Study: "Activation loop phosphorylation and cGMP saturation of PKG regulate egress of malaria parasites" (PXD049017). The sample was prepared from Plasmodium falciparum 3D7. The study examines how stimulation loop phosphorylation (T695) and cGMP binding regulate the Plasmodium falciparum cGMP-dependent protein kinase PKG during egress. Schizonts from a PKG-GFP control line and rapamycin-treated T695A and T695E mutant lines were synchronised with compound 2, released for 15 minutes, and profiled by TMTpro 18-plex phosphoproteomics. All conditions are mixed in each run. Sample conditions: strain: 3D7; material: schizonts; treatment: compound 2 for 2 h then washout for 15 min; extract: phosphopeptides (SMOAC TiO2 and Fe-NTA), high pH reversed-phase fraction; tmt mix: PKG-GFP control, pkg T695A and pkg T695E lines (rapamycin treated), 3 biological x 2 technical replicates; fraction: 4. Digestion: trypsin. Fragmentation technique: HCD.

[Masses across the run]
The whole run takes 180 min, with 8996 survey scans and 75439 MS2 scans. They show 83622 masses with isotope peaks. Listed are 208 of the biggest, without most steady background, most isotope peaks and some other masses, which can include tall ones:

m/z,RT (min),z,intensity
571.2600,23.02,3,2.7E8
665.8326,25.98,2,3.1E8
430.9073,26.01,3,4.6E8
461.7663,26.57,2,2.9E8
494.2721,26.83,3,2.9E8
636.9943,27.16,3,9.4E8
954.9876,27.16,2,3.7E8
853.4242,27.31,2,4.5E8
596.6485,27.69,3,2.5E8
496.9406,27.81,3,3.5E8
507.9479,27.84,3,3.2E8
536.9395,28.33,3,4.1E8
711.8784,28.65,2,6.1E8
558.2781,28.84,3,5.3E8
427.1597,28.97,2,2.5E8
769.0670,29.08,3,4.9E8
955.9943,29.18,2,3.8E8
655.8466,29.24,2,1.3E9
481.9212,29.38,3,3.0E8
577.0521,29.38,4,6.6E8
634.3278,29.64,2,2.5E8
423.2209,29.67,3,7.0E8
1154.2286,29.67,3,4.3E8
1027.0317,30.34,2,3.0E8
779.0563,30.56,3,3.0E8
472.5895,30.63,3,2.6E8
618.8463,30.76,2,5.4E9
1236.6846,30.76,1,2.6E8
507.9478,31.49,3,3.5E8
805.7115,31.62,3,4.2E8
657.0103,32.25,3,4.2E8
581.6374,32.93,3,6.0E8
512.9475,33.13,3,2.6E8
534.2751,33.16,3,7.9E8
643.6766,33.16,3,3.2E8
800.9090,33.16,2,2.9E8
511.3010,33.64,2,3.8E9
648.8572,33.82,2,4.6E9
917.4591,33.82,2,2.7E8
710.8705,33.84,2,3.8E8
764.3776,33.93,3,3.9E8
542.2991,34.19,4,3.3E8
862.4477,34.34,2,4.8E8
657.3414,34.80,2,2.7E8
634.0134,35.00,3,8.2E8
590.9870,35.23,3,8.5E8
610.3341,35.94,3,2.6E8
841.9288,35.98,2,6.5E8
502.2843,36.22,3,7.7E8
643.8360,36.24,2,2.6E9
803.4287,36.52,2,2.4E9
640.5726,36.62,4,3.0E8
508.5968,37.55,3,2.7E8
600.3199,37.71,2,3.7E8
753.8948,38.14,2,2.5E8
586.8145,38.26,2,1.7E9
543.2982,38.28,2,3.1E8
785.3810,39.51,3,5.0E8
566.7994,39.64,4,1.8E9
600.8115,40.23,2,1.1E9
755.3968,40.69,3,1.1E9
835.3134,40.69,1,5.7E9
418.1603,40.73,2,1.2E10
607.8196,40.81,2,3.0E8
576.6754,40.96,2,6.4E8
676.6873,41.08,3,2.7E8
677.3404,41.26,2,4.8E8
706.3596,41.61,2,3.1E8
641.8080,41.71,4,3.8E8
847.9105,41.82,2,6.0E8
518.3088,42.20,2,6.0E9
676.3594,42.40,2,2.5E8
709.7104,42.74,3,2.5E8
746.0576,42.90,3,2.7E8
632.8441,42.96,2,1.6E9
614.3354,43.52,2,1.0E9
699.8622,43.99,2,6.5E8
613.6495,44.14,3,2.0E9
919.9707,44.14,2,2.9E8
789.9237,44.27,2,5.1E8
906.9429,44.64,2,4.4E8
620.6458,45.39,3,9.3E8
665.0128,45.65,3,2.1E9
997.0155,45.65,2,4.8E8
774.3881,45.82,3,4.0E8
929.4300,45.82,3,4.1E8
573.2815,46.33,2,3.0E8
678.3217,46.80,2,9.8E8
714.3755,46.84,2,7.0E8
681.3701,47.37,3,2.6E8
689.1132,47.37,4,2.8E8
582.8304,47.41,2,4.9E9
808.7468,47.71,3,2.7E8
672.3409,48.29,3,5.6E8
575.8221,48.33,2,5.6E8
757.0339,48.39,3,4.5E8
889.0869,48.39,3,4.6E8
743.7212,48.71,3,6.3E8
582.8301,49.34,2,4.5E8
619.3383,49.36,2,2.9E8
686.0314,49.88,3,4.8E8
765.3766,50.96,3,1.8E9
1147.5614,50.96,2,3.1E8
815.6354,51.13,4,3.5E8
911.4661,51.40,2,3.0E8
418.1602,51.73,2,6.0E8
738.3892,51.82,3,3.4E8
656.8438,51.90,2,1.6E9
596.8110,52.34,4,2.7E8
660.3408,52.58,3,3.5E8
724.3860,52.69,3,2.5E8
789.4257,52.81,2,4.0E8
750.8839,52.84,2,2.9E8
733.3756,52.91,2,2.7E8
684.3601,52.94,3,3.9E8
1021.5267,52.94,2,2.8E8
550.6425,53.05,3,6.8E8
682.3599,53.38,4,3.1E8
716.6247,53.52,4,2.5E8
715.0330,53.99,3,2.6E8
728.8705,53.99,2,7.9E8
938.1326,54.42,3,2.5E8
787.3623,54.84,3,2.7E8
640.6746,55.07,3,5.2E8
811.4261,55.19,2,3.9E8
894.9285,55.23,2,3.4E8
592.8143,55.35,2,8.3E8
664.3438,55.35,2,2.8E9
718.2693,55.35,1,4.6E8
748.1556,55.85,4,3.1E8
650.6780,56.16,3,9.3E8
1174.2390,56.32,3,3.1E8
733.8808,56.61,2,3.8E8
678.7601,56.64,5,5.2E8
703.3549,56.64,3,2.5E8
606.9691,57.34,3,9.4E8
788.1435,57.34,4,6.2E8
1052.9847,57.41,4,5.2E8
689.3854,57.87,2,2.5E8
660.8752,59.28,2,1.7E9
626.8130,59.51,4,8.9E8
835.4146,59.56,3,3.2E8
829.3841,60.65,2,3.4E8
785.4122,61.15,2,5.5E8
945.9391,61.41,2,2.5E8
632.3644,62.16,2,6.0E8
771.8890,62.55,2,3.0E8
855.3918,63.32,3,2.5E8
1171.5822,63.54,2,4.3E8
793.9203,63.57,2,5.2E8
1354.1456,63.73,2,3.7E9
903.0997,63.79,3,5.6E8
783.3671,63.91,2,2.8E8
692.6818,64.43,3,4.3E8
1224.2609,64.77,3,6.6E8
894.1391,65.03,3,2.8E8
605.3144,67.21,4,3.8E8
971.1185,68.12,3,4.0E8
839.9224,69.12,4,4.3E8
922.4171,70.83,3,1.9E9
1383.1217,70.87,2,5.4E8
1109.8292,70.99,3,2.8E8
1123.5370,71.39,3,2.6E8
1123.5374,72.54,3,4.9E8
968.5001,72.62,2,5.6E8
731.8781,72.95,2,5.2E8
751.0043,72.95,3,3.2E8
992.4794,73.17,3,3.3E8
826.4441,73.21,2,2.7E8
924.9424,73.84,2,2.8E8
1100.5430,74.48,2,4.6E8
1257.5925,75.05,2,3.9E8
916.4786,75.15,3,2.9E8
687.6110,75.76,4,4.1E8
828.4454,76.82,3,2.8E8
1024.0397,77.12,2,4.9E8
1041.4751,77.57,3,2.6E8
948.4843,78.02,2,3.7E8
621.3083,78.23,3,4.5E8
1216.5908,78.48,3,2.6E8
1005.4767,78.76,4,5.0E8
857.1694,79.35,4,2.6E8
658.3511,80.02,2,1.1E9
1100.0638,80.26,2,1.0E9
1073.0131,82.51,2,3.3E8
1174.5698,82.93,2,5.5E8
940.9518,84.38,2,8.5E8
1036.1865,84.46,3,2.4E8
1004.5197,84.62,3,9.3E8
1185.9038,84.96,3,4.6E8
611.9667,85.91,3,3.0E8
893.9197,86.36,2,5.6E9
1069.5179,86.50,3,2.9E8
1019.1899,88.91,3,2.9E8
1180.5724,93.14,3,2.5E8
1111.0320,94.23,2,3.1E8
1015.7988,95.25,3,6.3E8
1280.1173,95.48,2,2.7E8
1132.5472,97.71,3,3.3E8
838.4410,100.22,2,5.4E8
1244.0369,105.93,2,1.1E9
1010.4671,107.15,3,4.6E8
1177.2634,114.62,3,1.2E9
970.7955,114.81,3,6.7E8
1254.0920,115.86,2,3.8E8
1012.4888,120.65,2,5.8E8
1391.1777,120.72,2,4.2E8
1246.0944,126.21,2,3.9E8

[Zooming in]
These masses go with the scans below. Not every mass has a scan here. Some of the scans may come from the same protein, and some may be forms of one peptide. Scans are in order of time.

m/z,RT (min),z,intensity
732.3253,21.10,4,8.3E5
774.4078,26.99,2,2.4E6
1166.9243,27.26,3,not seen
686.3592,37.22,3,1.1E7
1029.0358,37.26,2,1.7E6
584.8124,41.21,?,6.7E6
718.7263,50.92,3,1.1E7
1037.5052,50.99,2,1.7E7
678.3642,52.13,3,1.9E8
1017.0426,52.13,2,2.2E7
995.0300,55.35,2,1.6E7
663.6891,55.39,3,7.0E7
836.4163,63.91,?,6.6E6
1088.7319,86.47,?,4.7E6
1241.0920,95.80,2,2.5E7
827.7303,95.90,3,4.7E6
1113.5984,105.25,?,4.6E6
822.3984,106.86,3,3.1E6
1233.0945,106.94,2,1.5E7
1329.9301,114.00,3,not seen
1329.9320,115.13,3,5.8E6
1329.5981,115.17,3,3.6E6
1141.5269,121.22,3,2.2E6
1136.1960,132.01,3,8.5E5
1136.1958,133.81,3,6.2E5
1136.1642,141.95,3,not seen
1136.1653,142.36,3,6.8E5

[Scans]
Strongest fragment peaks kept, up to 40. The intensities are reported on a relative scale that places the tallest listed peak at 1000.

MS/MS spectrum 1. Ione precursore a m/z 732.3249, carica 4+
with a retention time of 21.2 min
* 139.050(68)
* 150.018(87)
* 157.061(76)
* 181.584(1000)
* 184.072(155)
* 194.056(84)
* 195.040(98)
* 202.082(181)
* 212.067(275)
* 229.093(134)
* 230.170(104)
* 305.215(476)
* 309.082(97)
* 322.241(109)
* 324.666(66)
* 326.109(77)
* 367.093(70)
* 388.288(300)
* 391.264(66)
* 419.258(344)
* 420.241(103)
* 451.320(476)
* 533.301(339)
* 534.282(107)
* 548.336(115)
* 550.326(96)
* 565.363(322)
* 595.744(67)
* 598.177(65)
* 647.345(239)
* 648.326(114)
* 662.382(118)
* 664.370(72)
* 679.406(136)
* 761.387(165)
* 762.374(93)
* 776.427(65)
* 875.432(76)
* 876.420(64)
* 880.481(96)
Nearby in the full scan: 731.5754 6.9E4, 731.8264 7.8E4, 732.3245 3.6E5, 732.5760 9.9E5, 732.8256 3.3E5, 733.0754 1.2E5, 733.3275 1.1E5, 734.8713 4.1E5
Candidate: unassigned

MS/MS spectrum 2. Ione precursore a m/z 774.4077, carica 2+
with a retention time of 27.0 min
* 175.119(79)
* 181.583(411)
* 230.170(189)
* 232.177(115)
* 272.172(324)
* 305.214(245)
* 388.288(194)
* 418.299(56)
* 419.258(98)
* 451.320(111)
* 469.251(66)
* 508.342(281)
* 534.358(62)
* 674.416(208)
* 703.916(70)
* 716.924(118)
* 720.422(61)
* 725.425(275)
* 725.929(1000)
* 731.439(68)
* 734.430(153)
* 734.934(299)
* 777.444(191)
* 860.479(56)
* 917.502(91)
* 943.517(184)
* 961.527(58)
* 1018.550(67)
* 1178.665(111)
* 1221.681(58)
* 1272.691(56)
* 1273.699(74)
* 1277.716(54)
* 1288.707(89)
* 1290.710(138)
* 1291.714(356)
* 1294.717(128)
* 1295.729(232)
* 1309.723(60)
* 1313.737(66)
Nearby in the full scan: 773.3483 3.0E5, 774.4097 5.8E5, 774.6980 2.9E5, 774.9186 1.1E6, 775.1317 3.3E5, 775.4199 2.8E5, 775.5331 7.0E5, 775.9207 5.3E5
Candidate: (tmtpro)-EK(tmtpro)DNT(ph)PR
Probability correct: 75%
Peaks accounted for: y1 (175.119), y2 (272.172), whole tag (305.214), y4-98 (469.251), prec-98(2+) (725.425), b5-98 (1178.665)

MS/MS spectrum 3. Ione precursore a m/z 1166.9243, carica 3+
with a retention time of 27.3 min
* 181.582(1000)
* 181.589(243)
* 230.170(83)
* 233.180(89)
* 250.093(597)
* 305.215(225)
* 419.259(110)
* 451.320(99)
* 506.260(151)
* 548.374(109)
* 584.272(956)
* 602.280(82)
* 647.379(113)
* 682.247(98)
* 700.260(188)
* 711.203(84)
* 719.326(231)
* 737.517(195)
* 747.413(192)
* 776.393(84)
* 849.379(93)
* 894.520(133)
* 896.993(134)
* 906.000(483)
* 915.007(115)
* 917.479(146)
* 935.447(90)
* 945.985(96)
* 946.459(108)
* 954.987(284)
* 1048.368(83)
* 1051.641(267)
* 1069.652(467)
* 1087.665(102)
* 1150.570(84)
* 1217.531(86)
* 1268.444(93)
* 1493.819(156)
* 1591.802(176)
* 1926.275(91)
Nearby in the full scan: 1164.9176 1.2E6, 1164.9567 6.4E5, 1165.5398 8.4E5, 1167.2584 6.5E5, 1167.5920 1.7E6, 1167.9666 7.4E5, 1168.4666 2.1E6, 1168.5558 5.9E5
Candidate: no confident match

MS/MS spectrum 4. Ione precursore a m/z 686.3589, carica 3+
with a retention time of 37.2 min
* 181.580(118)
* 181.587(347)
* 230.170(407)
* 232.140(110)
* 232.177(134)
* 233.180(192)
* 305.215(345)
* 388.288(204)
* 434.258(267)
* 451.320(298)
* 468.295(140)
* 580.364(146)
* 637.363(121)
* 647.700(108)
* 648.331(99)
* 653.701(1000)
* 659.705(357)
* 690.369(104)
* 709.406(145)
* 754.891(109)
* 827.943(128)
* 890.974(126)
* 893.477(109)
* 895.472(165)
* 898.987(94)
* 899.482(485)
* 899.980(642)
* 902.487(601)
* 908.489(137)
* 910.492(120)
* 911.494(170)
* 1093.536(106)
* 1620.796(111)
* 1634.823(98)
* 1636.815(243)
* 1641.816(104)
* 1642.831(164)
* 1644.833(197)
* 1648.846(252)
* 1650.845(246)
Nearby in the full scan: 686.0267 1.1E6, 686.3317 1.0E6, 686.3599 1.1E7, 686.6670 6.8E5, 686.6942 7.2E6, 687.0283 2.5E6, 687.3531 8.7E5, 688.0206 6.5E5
Candidate: (tmtpro)-EK(tmtpro)S(ph)EGEEEK(tmtpro)
Probability correct: 99%
Peaks accounted for: whole tag (305.215), b1 (434.258), y1 (451.320), b3-98(2+) (468.295), y2 (580.364), prec-98(3+) (653.701), b7-98(2+) (690.369), y3 (709.406), b8-98(2+) (754.891), y5 (895.472), y7-98 (1093.536)

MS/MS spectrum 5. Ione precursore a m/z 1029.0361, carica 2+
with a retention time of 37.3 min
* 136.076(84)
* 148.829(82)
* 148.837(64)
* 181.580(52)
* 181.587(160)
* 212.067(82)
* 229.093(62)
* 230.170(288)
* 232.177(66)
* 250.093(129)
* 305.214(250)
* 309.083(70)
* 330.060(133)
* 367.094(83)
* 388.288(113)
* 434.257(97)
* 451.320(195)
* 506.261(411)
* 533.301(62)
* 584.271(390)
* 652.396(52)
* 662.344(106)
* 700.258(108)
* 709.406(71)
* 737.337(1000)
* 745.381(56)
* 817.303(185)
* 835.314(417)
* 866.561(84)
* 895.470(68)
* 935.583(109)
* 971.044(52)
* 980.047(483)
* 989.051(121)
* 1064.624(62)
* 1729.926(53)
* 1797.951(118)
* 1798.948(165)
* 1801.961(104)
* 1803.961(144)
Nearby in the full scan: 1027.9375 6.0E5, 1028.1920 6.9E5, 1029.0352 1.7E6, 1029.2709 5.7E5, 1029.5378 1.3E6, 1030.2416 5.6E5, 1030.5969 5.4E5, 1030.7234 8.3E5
The same neutral mass as scan 4, at another charge and at about the same time. Shared peaks include scan 4's b1, y1, y3 and y5.
Candidate: (tmtpro)-EK(tmtpro)S(ph)EGEEEK(tmtpro)
Probability correct: 99%
Peaks accounted for: whole tag (305.214), b1 (434.257), y1 (451.320), y3 (709.406), b2 (866.561), y5 (895.470), b3-98 (935.583), prec-98(2+) (980.047), b4-98 (1064.624)

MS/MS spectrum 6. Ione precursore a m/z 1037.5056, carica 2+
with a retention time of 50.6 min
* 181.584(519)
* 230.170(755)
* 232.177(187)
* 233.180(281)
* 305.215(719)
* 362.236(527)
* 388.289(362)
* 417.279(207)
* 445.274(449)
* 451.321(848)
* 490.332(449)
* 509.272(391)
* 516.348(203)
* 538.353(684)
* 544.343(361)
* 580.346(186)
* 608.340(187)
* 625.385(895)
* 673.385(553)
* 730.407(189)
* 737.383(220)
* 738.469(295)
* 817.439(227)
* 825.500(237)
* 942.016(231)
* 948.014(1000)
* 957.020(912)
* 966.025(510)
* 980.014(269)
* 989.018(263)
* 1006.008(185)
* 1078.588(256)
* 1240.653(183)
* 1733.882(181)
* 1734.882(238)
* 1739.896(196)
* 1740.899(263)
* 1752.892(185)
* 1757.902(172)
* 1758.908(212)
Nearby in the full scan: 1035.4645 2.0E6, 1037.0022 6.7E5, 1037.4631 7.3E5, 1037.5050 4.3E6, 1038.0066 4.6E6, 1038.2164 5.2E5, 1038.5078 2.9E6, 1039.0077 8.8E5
Candidate: (tmtpro)-GM(ox)VEGS(ph)SSNSLSSK(tmtpro)
Probability correct: 45%
Could also be: (tmtpro)-GM(ox)VEGSS(ph)SNSLSSK(tmtpro) (confidence 30%); (tmtpro)-GM(ox)VEGSSS(ph)NSLSSK(tmtpro) (confidence 25%)
Peaks accounted for (best match): whole tag (305.215), b1 (362.236), b2-64 (445.274), y1 (451.321), b2 (509.272), y2 (538.353), b3-64 (544.343), a3 (580.346), b3 (608.340), y3 (625.385), b4-64 (673.385), b5-64 (730.407), b4 (737.383), y4 (738.469), y5 (825.500)

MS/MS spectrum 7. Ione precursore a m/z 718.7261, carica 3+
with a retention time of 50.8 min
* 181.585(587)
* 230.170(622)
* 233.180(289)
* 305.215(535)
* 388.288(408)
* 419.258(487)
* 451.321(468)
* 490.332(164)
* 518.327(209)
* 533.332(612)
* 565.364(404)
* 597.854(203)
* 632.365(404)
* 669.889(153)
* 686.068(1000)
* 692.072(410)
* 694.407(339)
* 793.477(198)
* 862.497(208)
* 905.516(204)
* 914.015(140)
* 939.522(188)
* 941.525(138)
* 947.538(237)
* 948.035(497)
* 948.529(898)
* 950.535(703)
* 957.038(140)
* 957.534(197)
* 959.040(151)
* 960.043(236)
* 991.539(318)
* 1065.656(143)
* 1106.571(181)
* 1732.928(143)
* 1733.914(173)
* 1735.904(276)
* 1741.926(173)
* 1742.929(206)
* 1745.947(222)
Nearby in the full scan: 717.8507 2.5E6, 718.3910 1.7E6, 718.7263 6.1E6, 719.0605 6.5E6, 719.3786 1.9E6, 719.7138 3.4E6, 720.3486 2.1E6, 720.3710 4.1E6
Candidate: (tmtpro)-NVK(tmtpro)DES(ph)VENK(tmtpro)
Probability correct: 99%
Peaks accounted for: whole tag (305.215), b1 (419.258), y1 (451.321), a2 (490.332), b2 (518.327), b4(2+) (533.332), y2 (565.364), b5(2+) (597.854), b6-98(2+) (632.365), prec-98(3+) (686.068), y3 (694.407), y4 (793.477), y5-98 (862.497), y6-98 (991.539), b4 (1065.656), y7-98 (1106.571), y9 (1735.904)

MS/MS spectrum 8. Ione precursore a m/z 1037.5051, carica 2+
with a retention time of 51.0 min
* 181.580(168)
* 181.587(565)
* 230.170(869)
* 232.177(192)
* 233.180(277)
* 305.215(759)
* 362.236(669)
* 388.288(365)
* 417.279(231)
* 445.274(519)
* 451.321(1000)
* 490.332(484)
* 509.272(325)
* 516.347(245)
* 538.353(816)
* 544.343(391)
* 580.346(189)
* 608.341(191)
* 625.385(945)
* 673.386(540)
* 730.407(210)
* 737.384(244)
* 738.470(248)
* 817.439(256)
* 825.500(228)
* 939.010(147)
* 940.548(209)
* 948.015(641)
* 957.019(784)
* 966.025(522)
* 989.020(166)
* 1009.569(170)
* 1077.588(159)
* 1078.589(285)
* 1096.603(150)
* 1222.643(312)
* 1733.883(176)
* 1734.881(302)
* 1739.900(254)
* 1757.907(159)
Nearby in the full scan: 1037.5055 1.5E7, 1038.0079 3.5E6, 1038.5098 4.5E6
Candidate: (tmtpro)-GM(ox)VEGS(ph)SSNSLSSK(tmtpro)
Probability correct: 45%
Could also be: (tmtpro)-GM(ox)VEGSS(ph)SNSLSSK(tmtpro) (confidence 30%); (tmtpro)-GM(ox)VEGSSS(ph)NSLSSK(tmtpro) (confidence 25%)
Peaks accounted for (best match): whole tag (305.215), b1 (362.236), b2-64 (445.274), y1 (451.321), b2 (509.272), y2 (538.353), b3-64 (544.343), a3 (580.346), b3 (608.341), y3 (625.385), b4-64 (673.386), b5-64 (730.407), b4 (737.384), y4 (738.470), y5 (825.500)

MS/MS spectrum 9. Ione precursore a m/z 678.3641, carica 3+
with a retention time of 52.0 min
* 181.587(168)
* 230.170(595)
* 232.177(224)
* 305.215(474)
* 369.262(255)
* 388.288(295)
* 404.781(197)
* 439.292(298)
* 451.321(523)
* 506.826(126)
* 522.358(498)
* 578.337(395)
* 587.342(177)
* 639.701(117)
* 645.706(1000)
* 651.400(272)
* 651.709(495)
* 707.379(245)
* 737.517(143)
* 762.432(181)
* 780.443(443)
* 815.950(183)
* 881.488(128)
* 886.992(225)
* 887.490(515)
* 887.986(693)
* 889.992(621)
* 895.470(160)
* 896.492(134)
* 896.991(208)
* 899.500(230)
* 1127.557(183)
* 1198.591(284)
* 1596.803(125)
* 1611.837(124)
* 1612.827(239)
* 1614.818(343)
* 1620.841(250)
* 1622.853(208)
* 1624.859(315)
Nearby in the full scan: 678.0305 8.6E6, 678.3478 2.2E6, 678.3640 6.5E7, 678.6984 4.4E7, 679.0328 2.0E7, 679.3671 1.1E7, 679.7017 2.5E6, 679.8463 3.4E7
Candidate: (tmtpro)-K(tmtpro)AS(ph)YDEEAK(tmtpro)
Probability correct: 99%
Peaks accounted for: whole tag (305.215), b1(2+) (369.262), b2(2+) (404.781), b3-98(2+) (439.292), y1 (451.321), y2 (522.358), b5-98(2+) (578.337), prec-98(3+) (645.706), y3 (651.400), b7-98(2+) (707.379), b1 (737.517), y4-18 (762.432), y4 (780.443), y5 (895.470), y7-98 (1127.557), y8-98 (1198.591)

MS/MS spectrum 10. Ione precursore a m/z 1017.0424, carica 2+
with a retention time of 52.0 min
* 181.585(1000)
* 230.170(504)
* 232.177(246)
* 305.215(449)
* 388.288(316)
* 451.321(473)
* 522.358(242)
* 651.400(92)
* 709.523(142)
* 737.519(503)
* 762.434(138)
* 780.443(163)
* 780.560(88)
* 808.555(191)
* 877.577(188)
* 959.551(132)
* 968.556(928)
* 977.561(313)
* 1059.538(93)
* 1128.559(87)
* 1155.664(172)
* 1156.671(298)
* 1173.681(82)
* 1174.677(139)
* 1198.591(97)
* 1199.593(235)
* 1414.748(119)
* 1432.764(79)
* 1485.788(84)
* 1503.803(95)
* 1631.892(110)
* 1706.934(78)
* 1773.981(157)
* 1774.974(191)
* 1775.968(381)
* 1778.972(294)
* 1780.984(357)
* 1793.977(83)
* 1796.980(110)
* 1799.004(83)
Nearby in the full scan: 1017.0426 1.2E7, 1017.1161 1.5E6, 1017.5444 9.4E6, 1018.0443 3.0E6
Same neutral mass as scan 9, at another charge and at about the same time. Shared peaks include scan 9's b1, y1, y2, y3 and y4.
Candidate: (tmtpro)-K(tmtpro)AS(ph)YDEEAK(tmtpro)
Probability correct: 99%
Peaks accounted for: whole tag (305.215), y1 (451.321), y2 (522.358), y3 (651.400), a1 (709.523), b1 (737.519), y4-18 (762.434), y4 (780.443), a2 (780.560), b2 (808.555), b3-98 (877.577), b5-98 (1155.664), y8-98 (1198.591)

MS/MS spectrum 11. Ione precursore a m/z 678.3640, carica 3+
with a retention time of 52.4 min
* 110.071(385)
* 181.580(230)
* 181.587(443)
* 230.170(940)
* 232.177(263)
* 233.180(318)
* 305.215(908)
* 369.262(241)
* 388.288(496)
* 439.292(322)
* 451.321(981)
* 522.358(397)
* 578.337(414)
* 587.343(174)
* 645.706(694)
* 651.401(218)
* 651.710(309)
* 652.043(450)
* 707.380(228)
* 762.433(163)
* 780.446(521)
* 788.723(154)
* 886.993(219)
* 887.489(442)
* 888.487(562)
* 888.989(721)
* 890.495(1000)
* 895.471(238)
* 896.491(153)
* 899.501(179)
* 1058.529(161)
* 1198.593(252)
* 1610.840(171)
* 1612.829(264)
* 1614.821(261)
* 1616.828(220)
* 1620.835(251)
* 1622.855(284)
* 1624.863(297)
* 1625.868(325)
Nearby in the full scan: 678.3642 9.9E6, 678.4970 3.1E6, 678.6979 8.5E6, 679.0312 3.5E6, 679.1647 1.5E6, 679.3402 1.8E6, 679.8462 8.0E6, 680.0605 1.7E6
The same neutral mass as scan 10, in a different charge state and at about the same time. Recurring here: that scan's y1, y2, y3 and y4.
Candidate: (tmtpro)-K(tmtpro)AS(ph)YDEEAK(tmtpro)
Probability correct: 99%
Peaks accounted for: whole tag (305.215), b1(2+) (369.262), b3-98(2+) (439.292), y1 (451.321), y2 (522.358), b5-98(2+) (578.337), prec-98(3+) (645.706), y3 (651.401), b7-98(2+) (707.380), y4-18 (762.433), y4 (780.446), y5 (895.471), y6 (1058.529), y8-98 (1198.593)

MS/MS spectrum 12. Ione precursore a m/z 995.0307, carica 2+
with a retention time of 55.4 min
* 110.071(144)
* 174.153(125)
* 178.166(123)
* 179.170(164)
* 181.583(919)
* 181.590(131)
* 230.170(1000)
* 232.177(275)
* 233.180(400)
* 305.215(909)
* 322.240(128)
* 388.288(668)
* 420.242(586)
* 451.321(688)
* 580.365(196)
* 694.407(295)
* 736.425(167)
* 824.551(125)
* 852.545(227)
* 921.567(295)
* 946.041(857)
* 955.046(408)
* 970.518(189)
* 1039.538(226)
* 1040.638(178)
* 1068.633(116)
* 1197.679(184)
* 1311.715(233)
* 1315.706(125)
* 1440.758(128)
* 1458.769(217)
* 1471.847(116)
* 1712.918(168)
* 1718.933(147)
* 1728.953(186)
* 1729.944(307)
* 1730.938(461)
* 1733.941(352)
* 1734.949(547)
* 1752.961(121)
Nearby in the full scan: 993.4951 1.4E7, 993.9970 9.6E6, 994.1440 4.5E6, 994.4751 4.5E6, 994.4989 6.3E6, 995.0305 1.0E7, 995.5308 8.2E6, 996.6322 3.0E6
Candidate: (tmtpro)-DK(tmtpro)S(ph)FENEK(tmtpro)
Probability correct: 99%
Peaks accounted for: whole tag (305.215), b1 (420.242), y1 (451.321), y2 (580.365), y3 (694.407), y7-98(2+) (736.425), a2 (824.551), b2 (852.545), b3-98 (921.567), prec-98(2+) (946.041), y5 (970.518), y6-98 (1039.538), b4-98 (1068.633), b5-98 (1197.679), b6-98 (1311.715), b7-98 (1440.758), y7-98 (1471.847)

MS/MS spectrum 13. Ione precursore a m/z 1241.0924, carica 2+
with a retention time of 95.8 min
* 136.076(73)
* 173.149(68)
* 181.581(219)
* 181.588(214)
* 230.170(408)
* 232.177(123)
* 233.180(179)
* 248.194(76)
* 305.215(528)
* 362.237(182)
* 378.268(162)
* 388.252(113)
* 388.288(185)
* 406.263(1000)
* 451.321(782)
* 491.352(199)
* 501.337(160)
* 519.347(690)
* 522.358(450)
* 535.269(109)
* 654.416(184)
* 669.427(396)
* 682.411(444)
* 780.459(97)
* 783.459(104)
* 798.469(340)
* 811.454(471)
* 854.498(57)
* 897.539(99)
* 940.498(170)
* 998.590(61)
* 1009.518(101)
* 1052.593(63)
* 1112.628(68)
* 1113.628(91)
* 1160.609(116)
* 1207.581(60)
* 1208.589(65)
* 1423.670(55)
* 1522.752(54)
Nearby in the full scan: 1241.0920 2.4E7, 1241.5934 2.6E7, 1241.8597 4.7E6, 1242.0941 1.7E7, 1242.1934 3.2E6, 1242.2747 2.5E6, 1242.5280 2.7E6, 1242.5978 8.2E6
Candidate: (tmtpro)-TIYEES(ph)M(ox)DNTVEFAK(tmtpro)
Probability correct: 99%
Peaks accounted for: Imm-Y (136.076), whole tag (305.215), a1 (378.268), b1 (406.263), y1 (451.321), a2 (491.352), b2-18 (501.337), b2 (519.347), y2 (522.358), a3 (654.416), y3 (669.427), b3 (682.411), y4-18 (780.459), a4 (783.459), y4 (798.469), b4 (811.454), y5 (897.539), b5 (940.498), y6 (998.590), b6-98 (1009.518), y7 (1112.628), y7 M+1 (1113.628)

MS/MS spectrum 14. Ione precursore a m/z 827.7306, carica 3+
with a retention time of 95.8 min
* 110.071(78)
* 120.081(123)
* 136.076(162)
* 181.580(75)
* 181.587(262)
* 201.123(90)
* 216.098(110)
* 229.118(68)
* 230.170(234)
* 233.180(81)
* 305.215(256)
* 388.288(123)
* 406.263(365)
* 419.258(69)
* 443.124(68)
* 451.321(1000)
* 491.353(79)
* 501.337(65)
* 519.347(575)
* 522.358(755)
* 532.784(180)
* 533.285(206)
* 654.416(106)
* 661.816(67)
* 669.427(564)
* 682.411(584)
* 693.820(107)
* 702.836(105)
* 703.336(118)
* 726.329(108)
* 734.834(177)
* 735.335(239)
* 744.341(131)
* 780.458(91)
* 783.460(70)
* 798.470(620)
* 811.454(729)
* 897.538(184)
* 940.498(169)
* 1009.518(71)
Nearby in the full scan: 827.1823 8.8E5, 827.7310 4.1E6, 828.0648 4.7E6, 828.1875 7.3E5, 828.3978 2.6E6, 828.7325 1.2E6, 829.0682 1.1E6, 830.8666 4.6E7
Same neutral mass as scan 13, in a different charge state and at about the same time. Recurring here: that scan's b3, b4, b5, y1, y2, y3, y4 and y5.
Candidate: (tmtpro)-TIYEES(ph)M(ox)DNTVEFAK(tmtpro)
Probability correct: 85%
Could also be: (tmtpro)-TIYEESM(ox)DNT(ph)VEFAK(tmtpro) (confidence 10%)
Peaks accounted for (best match): Imm-F (120.081), Imm-Y (136.076), TV internal (201.123), NT internal (216.098), VE internal (229.118), whole tag (305.215), b1 (406.263), y1 (451.321), a2 (491.353), b2-18 (501.337), b2 (519.347), y2 (522.358), a3 (654.416), y3 (669.427), b3 (682.411), y4-18 (780.458), a4 (783.460), y4 (798.470), b4 (811.454), y5 (897.538), b5 (940.498), b6-98 (1009.518)

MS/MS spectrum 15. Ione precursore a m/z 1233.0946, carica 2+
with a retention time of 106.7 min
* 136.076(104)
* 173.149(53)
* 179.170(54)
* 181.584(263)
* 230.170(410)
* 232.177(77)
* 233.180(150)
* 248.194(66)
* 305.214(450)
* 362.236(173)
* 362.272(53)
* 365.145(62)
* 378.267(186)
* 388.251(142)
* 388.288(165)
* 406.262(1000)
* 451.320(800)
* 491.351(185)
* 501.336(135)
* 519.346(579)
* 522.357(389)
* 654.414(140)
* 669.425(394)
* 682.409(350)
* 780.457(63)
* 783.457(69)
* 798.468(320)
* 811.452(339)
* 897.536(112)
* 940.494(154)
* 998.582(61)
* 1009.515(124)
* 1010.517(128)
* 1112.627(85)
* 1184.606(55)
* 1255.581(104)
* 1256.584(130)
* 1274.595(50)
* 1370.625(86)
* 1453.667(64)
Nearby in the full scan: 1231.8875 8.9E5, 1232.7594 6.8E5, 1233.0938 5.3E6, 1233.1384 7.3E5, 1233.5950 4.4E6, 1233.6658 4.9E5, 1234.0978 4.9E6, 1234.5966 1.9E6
Compared with scan 14, the neutral mass is about 16.00 Da lighter. Shared peaks include scan 14's b3, b4, b5, y1, y2, y3, y4 and y5.
Candidate: (tmtpro)-TIYEES(ph)MDNTVEFAK(tmtpro)
Probability correct: 99%
Peaks accounted for: Imm-Y (136.076), whole tag (305.214), a1 (378.267), b1 (406.262), y1 (451.320), a2 (491.351), b2-18 (501.336), b2 (519.346), y2 (522.357), a3 (654.414), y3 (669.425), b3 (682.409), y4-18 (780.457), a4 (783.457), y4 (798.468), b4 (811.452), y5 (897.536), b5 (940.494), y6 (998.582), b6-98 (1009.515), b6-98 M+1 (1010.517), y7 (1112.627), b8-98 (1255.581), b8-98 M+1 (1256.584)

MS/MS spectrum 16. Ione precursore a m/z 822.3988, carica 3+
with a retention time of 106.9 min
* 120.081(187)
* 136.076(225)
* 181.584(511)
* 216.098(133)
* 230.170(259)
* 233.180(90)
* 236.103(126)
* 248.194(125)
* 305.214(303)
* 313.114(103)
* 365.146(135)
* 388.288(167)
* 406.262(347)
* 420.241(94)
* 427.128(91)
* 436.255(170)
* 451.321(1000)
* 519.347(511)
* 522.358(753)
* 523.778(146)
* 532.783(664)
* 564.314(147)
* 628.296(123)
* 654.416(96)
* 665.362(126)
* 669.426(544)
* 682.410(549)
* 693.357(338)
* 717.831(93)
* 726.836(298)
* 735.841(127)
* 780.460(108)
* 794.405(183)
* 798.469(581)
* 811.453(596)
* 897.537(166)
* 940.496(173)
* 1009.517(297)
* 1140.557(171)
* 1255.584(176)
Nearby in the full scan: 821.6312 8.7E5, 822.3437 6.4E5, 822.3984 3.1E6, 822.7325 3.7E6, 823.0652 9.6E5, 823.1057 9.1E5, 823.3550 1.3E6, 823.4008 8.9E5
Same neutral mass as scan 15, at another charge and at about the same time. Shared peaks include scan 15's b3, b4, b5, y1, y2, y3, y4 and y5.
Candidate: (tmtpro)-TIYEES(ph)MDNTVEFAK(tmtpro)
Probability correct: 99%
Peaks accounted for: Imm-F (120.081), Imm-Y (136.076), NT internal (216.098), whole tag (305.214), b1 (406.262), y1 (451.321), b2 (519.347), y2 (522.358), a3 (654.416), y3 (669.426), b3 (682.410), y4-18 (780.460), y4 (798.469), b4 (811.453), y5 (897.537), b5 (940.496), b6-98 (1009.517), b7-98 (1140.557), b8-98 (1255.584)

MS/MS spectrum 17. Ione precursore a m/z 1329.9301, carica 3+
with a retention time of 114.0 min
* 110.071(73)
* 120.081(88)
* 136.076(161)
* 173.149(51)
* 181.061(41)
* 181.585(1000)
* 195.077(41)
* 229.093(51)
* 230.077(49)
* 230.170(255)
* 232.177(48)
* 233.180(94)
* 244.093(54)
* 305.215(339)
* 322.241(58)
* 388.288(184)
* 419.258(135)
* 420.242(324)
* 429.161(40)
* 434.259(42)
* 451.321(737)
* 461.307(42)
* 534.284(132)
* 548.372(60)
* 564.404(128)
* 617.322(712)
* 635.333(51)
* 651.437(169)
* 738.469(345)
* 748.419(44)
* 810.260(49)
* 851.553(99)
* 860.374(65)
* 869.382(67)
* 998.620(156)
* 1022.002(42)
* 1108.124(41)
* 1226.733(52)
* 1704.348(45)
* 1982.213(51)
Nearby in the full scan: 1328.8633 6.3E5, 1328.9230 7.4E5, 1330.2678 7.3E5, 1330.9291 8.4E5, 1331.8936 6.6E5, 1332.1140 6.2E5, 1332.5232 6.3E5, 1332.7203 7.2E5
Candidate: (tmtpro)-DNTPRS(ph)C(cam)NDYNNVNDS(ph)SNTQDIFISSLK(tmtpro) selected as M+1
Probability correct: 20%
Could also be: (tmtpro)-DNTPRS(ph)C(cam)NDYNNVNDSS(ph)NTQDIFISSLK(tmtpro) selected as M+1 (confidence 15%); (tmtpro)-DNT(ph)PRSC(cam)NDYNNVNDS(ph)SNTQDIFISSLK(tmtpro) selected as M+1 (confidence 15%); (tmtpro)-DNT(ph)PRSC(cam)NDYNNVNDSS(ph)NTQDIFISSLK(tmtpro) selected as M+1 (confidence 15%)
Peaks accounted for (best match): Imm-F (120.081), Imm-Y (136.076), NN internal (229.093), ND internal (230.077), QD internal (244.093), whole tag (305.215), b1 (420.242), y1 (451.321), b2 (534.284), y2 (564.404), b3-18 (617.322), b3 (635.333), y3 (651.437), y4 (738.469), PRS(ph)C(cam)ND internal (810.260), y5 (851.553), b12-98(2+) (869.382), y6 (998.620), y8 (1226.733)

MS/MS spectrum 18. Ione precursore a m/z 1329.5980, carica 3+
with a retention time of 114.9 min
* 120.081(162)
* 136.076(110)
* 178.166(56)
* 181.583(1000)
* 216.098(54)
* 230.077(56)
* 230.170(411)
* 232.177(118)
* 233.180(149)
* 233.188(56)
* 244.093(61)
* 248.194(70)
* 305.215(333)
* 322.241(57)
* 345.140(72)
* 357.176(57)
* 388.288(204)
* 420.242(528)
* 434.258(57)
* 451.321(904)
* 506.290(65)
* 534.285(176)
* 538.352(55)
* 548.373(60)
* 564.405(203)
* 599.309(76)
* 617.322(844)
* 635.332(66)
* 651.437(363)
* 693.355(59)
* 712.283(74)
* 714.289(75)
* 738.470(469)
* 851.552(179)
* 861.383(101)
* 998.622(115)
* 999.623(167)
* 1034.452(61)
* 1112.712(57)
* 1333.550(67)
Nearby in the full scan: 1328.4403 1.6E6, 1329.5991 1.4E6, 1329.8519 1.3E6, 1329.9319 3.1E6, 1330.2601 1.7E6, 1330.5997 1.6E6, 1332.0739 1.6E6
Candidate: (tmtpro)-DNT(ph)PRSC(cam)NDYNNVNDS(ph)SNTQDIFISSLK(tmtpro)
Probability correct: 10%
Could also be: (tmtpro)-DNT(ph)PRSC(cam)NDYNNVNDSS(ph)NTQDIFISSLK(tmtpro) (confidence 10%); (tmtpro)-DNTPRSC(cam)NDYNNVNDS(ph)S(ph)NTQDIFISSLK(tmtpro) (confidence 10%); (tmtpro)-DNTPRSC(cam)NDY(ph)NNVNDS(ph)SNTQDIFISSLK(tmtpro) (confidence 5%)
Peaks accounted for (best match): Imm-F (120.081), Imm-Y (136.076), NT internal (216.098), ND internal (230.077), QD internal (244.093), whole tag (305.215), TQD internal (345.140), QDI internal (357.176), b1 (420.242), y1 (451.321), a2 (506.290), b2 (534.285), y2 (564.405), b3-98 (617.322), y3 (651.437), b9-17(2+) (714.289), y4 (738.470), y5 (851.552), y6 (998.622)

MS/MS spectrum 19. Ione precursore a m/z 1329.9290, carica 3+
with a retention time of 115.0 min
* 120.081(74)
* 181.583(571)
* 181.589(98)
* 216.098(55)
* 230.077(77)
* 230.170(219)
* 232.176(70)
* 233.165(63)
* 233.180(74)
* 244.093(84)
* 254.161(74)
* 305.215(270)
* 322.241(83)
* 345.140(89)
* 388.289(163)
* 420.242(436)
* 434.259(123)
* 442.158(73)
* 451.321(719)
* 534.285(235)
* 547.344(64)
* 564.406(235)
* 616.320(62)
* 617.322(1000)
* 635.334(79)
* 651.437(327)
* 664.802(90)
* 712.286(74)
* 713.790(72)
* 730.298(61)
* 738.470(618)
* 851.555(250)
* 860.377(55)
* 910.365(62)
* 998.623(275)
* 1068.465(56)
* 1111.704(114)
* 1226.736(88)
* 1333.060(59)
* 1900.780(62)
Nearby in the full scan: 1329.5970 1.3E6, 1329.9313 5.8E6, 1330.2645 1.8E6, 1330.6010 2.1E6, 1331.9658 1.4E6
Candidate: (tmtpro)-DNT(ph)PRS(ph)C(cam)NDYNNVNDSSNTQDIFISSLK(tmtpro) selected as M+1
Probability correct: 35%
Could also be: (tmtpro)-DNTPRSC(cam)NDY(ph)NNVNDS(ph)SNTQDIFISSLK(tmtpro) selected as M+1 (confidence 5%); (tmtpro)-DNTPRSC(cam)NDY(ph)NNVNDSS(ph)NTQDIFISSLK(tmtpro) selected as M+1 (confidence 5%); (tmtpro)-DNTPRSC(cam)NDYNNVNDS(ph)S(ph)NTQDIFISSLK(tmtpro) selected as M+1 (confidence 5%)
Peaks accounted for (best match): Imm-F (120.081), NT internal (216.098), ND internal (230.077), QD internal (244.093), PR internal (254.161), whole tag (305.215), TQD internal (345.140), b1 (420.242), y1 (451.321), b2 (534.285), y2 (564.406), b3-98 (617.322), y3 (651.437), b9-98(2+) (713.790), y4 (738.470), y5 (851.555), y6 (998.623), y7 (1111.704), y8 (1226.736)

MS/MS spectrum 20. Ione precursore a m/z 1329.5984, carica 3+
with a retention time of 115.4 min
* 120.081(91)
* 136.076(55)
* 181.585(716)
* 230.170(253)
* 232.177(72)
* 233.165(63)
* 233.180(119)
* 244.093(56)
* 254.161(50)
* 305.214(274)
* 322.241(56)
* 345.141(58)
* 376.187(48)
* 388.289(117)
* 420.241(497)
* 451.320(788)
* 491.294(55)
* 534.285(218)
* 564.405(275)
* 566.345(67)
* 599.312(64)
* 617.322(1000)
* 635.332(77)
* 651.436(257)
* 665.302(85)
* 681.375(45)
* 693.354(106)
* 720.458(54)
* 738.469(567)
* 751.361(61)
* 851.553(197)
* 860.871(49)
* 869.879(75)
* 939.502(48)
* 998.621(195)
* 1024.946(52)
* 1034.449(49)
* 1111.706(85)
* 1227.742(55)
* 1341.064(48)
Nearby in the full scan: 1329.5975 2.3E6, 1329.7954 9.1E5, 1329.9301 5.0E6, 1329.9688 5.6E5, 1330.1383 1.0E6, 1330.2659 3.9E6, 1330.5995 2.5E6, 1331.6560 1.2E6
Candidate: (tmtpro)-DNTPRSC(cam)NDYNNVNDS(ph)S(ph)NTQDIFISSLK(tmtpro)
Probability correct: 10%
Could also be: (tmtpro)-DNT(ph)PRSC(cam)NDYNNVNDS(ph)SNTQDIFISSLK(tmtpro) (confidence 10%); (tmtpro)-DNTPRSC(cam)NDY(ph)NNVNDS(ph)SNTQDIFISSLK(tmtpro) (confidence 10%); (tmtpro)-DNT(ph)PRSC(cam)NDYNNVNDSS(ph)NTQDIFISSLK(tmtpro) (confidence 10%)
Peaks accounted for (best match): Imm-F (120.081), Imm-Y (136.076), QD internal (244.093), PR internal (254.161), whole tag (305.214), TQD internal (345.141), DIF internal (376.187), b1 (420.241), y1 (451.320), b2 (534.285), y2 (564.405), b3-18 (617.322), b3 (635.332), y3 (651.436), y4-18 (720.458), y4 (738.469), y5 (851.553), b12-17(2+) (869.879), y6 (998.621), y7 (1111.706)

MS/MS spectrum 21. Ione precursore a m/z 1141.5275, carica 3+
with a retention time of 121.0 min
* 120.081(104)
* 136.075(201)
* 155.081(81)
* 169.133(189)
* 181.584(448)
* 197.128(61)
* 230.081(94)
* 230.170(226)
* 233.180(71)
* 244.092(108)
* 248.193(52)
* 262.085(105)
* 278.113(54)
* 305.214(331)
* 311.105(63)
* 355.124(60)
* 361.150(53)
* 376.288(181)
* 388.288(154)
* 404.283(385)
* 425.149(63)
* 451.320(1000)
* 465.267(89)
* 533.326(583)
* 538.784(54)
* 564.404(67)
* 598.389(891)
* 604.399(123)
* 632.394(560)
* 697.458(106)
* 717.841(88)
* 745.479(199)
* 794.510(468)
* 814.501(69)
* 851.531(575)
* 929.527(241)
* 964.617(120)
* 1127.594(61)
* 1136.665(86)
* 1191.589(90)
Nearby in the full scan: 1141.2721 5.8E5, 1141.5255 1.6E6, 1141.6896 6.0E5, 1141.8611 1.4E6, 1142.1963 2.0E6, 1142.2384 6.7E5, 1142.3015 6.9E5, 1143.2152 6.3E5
Candidate: (tmtpro)-VEVLS(ph)DM(ox)DNEENYM(ox)NSGDLGPVFK(tmtpro)
Probability correct: 99%
Peaks accounted for: Imm-F (120.081), Imm-Y (136.075), GP internal (155.081), PV-28 internal (169.133), PV internal (197.128), NE internal (244.092), M(ox)N internal (262.085), NY internal (278.113), whole tag (305.214), YM(ox) internal (311.105), a1 (376.288), b1 (404.283), NYM(ox) internal (425.149), y1 (451.320), b2 (533.326), y2 (598.389), a3 (604.399), b3 (632.394), y3 (697.458), b4 (745.479), y4 (794.510), b5-98 (814.501), y5 (851.531), b6-98 (929.527), y6 (964.617), y8 (1136.665), b8-98 (1191.589)

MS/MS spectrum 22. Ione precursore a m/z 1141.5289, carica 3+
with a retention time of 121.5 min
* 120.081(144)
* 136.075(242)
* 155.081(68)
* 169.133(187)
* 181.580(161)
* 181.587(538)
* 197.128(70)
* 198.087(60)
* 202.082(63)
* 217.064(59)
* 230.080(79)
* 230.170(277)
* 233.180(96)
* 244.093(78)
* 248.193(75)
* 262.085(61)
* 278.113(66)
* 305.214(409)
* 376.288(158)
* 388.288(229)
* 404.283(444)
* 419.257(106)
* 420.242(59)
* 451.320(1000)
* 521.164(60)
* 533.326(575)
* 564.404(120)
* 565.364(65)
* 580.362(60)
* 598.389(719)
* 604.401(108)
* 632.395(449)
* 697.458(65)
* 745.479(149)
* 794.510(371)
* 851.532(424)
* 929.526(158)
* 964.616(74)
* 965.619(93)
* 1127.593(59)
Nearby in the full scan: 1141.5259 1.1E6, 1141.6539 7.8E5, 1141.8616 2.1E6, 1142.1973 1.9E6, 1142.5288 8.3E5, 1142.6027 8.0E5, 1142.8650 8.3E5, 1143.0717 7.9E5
The same precursor as scan 21 and at about the same time. Recurring here: that scan's b3, b4, y1, y2, y3, y4, y5 and y6.
Candidate: (tmtpro)-VEVLS(ph)DM(ox)DNEENYM(ox)NSGDLGPVFK(tmtpro)
Probability correct: 75%
Could also be: (tmtpro)-VEVLSDM(ox)DNEENYM(ox)NS(ph)GDLGPVFK(tmtpro) (confidence 15%)
Peaks accounted for (best match): Imm-F (120.081), Imm-Y (136.075), GP internal (155.081), PV-28 internal (169.133), PV internal (197.128), NS internal (202.082), NE internal (244.093), M(ox)N internal (262.085), NY internal (278.113), whole tag (305.214), a1 (376.288), b1 (404.283), y1 (451.320), b2 (533.326), y2 (598.389), a3 (604.401), b3 (632.395), y3 (697.458), b4 (745.479), y4 (794.510), y5 (851.532), b6-98 (929.526), y6 (964.616)

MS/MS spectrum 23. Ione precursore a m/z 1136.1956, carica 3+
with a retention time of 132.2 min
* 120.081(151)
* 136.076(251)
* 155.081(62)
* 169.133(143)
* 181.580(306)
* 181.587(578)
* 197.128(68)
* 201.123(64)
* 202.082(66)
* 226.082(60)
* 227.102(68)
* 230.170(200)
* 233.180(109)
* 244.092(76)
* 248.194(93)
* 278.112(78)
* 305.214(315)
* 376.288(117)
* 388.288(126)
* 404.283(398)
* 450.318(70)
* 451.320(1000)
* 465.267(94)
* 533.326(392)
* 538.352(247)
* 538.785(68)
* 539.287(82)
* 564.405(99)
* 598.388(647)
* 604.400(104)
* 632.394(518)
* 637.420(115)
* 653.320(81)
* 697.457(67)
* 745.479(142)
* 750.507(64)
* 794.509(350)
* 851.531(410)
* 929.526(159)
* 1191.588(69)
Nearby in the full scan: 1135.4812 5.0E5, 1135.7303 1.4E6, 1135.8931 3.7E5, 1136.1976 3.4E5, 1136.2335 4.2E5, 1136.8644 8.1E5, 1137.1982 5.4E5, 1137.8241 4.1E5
Compared with scan 21, the neutral mass is about 16.00 Da lighter. Shared peaks include that scan's b2, b3, b4, y1, y2, y3, y4 and y5.
Candidate: (tmtpro)-VEVLS(ph)DMDNEENYM(ox)NSGDLGPVFK(tmtpro)
Probability correct: 85%
Peaks accounted for: Imm-F (120.081), Imm-Y (136.076), GP internal (155.081), PV-28 internal (169.133), PV internal (197.128), NS internal (202.082), NE-18 internal (226.082), NE internal (244.092), NY internal (278.112), whole tag (305.214), a1 (376.288), b1 (404.283), y1 (451.320), b2 (533.326), y2 (598.388), a3 (604.400), b3 (632.394), y3 (697.457), b4 (745.479), y4 (794.509), y5 (851.531), b6-98 (929.526)

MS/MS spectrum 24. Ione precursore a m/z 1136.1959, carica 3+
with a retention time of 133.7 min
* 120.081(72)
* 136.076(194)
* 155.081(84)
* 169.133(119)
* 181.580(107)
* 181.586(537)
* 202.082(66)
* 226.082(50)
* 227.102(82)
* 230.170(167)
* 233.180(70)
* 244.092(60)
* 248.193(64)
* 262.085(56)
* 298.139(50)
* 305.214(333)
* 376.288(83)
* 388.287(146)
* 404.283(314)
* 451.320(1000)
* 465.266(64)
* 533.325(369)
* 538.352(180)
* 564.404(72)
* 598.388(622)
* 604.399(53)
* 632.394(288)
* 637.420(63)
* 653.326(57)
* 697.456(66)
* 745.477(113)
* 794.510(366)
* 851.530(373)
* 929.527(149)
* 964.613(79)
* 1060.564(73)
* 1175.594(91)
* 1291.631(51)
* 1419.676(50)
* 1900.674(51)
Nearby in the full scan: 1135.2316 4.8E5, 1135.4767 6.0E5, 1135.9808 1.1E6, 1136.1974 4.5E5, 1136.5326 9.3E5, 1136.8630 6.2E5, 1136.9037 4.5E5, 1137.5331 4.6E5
The same precursor as scan 23, but 2 min later. Recurring here: that scan's b2, b3, b4, y1, y2, y3, y4 and y5.
Candidate: (tmtpro)-VEVLS(ph)DMDNEENYM(ox)NSGDLGPVFK(tmtpro)
Probability correct: 98%
Peaks accounted for: Imm-F (120.081), Imm-Y (136.076), GP internal (155.081), NS internal (202.082), NE-18 internal (226.082), NE internal (244.092), M(ox)N internal (262.085), whole tag (305.214), a1 (376.288), b1 (404.283), y1 (451.320), b2 (533.325), y2 (598.388), a3 (604.399), b3 (632.394), y3 (697.456), b4 (745.477), y4 (794.510), y5 (851.530), b6-98 (929.527), y6 (964.613), b7-98 (1060.564), b8-98 (1175.594)

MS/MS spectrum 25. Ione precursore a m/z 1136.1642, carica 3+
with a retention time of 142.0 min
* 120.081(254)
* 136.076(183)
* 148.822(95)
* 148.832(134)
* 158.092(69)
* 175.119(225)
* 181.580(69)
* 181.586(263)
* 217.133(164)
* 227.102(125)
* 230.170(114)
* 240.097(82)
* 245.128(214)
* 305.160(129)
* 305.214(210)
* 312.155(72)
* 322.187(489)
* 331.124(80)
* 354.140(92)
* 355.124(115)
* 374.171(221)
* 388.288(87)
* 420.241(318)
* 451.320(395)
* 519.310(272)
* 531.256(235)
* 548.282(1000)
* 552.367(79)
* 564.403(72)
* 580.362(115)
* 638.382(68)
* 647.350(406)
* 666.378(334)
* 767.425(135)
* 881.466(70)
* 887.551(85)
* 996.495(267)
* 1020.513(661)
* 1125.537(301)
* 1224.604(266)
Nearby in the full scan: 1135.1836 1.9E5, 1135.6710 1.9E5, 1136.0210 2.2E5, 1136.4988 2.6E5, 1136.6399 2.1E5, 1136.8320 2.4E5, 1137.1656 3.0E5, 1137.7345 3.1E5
Candidate: (tmtpro)-DVFTNDEVC(cam)SDS(ph)YVQQDPFEVPEFR
Probability correct: 45%
Could also be: (tmtpro)-DVFTNDEVC(cam)S(ph)DSYVQQDPFEVPEFR (confidence 40%); (tmtpro)-DVFTNDEVC(cam)SDSY(ph)VQQDPFEVPEFR (confidence 15%)
Peaks accounted for (best match): Imm-F (120.081), Imm-Y (136.076), y1-17 (158.092), y1 (175.119), PF-28 internal (217.133), PE internal (227.102), PF internal (245.128), y2-17 (305.160), whole tag (305.214), y2 (322.187), TND internal (331.124), PFE internal (374.171), b1 (420.241), b2 (519.310), y4-17 (531.256), y4 (548.282), a3 (638.382), y5 (647.350), b3 (666.378), b4 (767.425), b5 (881.466), b6 (996.495), y8 (1020.513), b7 (1125.537), b8 (1224.604)

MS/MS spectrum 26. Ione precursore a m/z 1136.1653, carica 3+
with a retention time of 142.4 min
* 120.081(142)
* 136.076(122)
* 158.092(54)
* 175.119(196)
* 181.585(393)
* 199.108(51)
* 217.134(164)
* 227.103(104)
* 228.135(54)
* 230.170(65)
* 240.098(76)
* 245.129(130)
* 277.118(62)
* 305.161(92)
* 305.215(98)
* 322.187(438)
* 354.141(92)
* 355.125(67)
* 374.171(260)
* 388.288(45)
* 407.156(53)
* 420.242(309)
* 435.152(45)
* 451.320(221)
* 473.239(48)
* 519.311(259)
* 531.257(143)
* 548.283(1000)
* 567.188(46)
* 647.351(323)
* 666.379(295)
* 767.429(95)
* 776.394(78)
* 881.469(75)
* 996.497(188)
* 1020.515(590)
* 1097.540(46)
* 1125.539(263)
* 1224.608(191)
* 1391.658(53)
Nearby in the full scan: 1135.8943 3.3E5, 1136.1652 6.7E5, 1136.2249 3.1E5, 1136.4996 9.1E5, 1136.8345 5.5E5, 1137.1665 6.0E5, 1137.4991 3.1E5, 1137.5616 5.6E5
Candidate: (tmtpro)-DVFTNDEVC(cam)SDS(ph)YVQQDPFEVPEFR
Probability correct: 45%
Could also be: (tmtpro)-DVFTNDEVC(cam)S(ph)DSYVQQDPFEVPEFR (confidence 45%); (tmtpro)-DVFTNDEVC(cam)SDSY(ph)VQQDPFEVPEFR (confidence 10%)
Peaks accounted for (best match): Imm-F (120.081), Imm-Y (136.076), y1-17 (158.092), y1 (175.119), PE-28 internal (199.108), PF-28 internal (217.134), PE internal (227.103), VQ internal (228.135), PF internal (245.129), FE internal (277.118), y2-17 (305.161), whole tag (305.215), y2 (322.187), PFE internal (374.171), b1 (420.242), PFEV internal (473.239), b2 (519.311), y4-17 (531.257), y4 (548.283), y5 (647.351), b3 (666.379), b4 (767.429), y6 (776.394), b5 (881.469), b6 (996.497), y8 (1020.515), a7 (1097.540), b7 (1125.539), b8 (1224.608), y11 (1391.658)

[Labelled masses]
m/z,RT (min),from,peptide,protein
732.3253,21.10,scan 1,unassigned,-
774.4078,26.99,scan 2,(tmtpro)-EK(tmtpro)DNT(ph)PR (uncertain),"glutamate--cysteine ligase (Q8I2W4), if the peptide is right"
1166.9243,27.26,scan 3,unassigned,-
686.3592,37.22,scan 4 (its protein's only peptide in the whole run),(tmtpro)-EK(tmtpro)S(ph)EGEEEK(tmtpro),Leucine-rich repeat protein (C0H521) (rests on one peptide)
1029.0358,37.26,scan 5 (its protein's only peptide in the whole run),(tmtpro)-EK(tmtpro)S(ph)EGEEEK(tmtpro),Leucine-rich repeat protein (C0H521) (rests on one peptide)
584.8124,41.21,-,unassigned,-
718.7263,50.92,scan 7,(tmtpro)-NVK(tmtpro)DES(ph)VENK(tmtpro),"Serine/threonine protein kinase, putative (Q8IKX5)"
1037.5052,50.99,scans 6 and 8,(tmtpro)-GM(ox)VEGS(ph)SSNSLSSK(tmtpro) (site uncertain),glutamate--cysteine ligase (Q8I2W4)
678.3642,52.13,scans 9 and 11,(tmtpro)-K(tmtpro)AS(ph)YDEEAK(tmtpro),"Serine/threonine protein kinase, putative (Q8IKX5)"
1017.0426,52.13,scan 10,(tmtpro)-K(tmtpro)AS(ph)YDEEAK(tmtpro),"Serine/threonine protein kinase, putative (Q8IKX5)"
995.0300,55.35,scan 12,(tmtpro)-DK(tmtpro)S(ph)FENEK(tmtpro),"Serine/threonine protein kinase, putative (Q8IKX5)"
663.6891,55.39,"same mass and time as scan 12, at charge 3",(tmtpro)-DK(tmtpro)S(ph)FENEK(tmtpro),"Serine/threonine protein kinase, putative (Q8IKX5)"
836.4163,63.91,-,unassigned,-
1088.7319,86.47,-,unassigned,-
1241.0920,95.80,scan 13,(tmtpro)-TIYEES(ph)M(ox)DNTVEFAK(tmtpro),glutamate--cysteine ligase (Q8I2W4)
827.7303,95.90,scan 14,(tmtpro)-TIYEES(ph)M(ox)DNTVEFAK(tmtpro) (site uncertain),glutamate--cysteine ligase (Q8I2W4)
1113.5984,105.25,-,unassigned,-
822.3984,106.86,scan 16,(tmtpro)-TIYEES(ph)MDNTVEFAK(tmtpro),glutamate--cysteine ligase (Q8I2W4)
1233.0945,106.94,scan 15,(tmtpro)-TIYEES(ph)MDNTVEFAK(tmtpro),glutamate--cysteine ligase (Q8I2W4)
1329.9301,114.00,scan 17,(tmtpro)-DNTPRS(ph)C(cam)NDYNNVNDS(ph)SNTQDIFISSLK(tmtpro) selected as M+1 (only a guess),"glutamate--cysteine ligase (Q8I2W4), if the peptide is right"
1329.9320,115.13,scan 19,(tmtpro)-DNT(ph)PRS(ph)C(cam)NDYNNVNDSSNTQDIFISSLK(tmtpro) selected as M+1 (only a guess),"glutamate--cysteine ligase (Q8I2W4), if the peptide is right"
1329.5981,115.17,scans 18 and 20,(tmtpro)-DNT(ph)PRSC(cam)NDYNNVNDS(ph)SNTQDIFISSLK(tmtpro) (only a guess),"glutamate--cysteine ligase (Q8I2W4), if the peptide is right"
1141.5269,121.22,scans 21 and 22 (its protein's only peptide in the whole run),(tmtpro)-VEVLS(ph)DM(ox)DNEENYM(ox)NSGDLGPVFK(tmtpro),CERLI1 (rests on one peptide)
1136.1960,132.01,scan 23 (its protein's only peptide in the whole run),(tmtpro)-VEVLS(ph)DMDNEENYM(ox)NSGDLGPVFK(tmtpro),CERLI1 (rests on one peptide)
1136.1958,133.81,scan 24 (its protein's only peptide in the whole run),(tmtpro)-VEVLS(ph)DMDNEENYM(ox)NSGDLGPVFK(tmtpro),CERLI1 (rests on one peptide)
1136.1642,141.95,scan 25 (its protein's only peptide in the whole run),(tmtpro)-DVFTNDEVC(cam)SDS(ph)YVQQDPFEVPEFR (site uncertain),TCTP (rests on one peptide)
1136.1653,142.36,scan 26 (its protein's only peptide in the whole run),(tmtpro)-DVFTNDEVC(cam)SDS(ph)YVQQDPFEVPEFR (site uncertain),TCTP (rests on one peptide)

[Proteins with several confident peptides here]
- Scans 6, 8, 13, 14, 15 and 16: 2 peptides of glutamate--cysteine ligase (PF3D7_0918900, Q8I2W4). These scans cover residues 688-701 and 1042-1056 of its 1063 residues. Scans 2, 17, 18, 19 and 20 may belong here too.
- Scans 7, 9, 10, 11 and 12: 3 peptides of Serine/threonine protein kinase, putative (PF3D7_1450000, Q8IKX5). These scans cover residues 15-24, 336-344 and 350-357 of its 376 residues.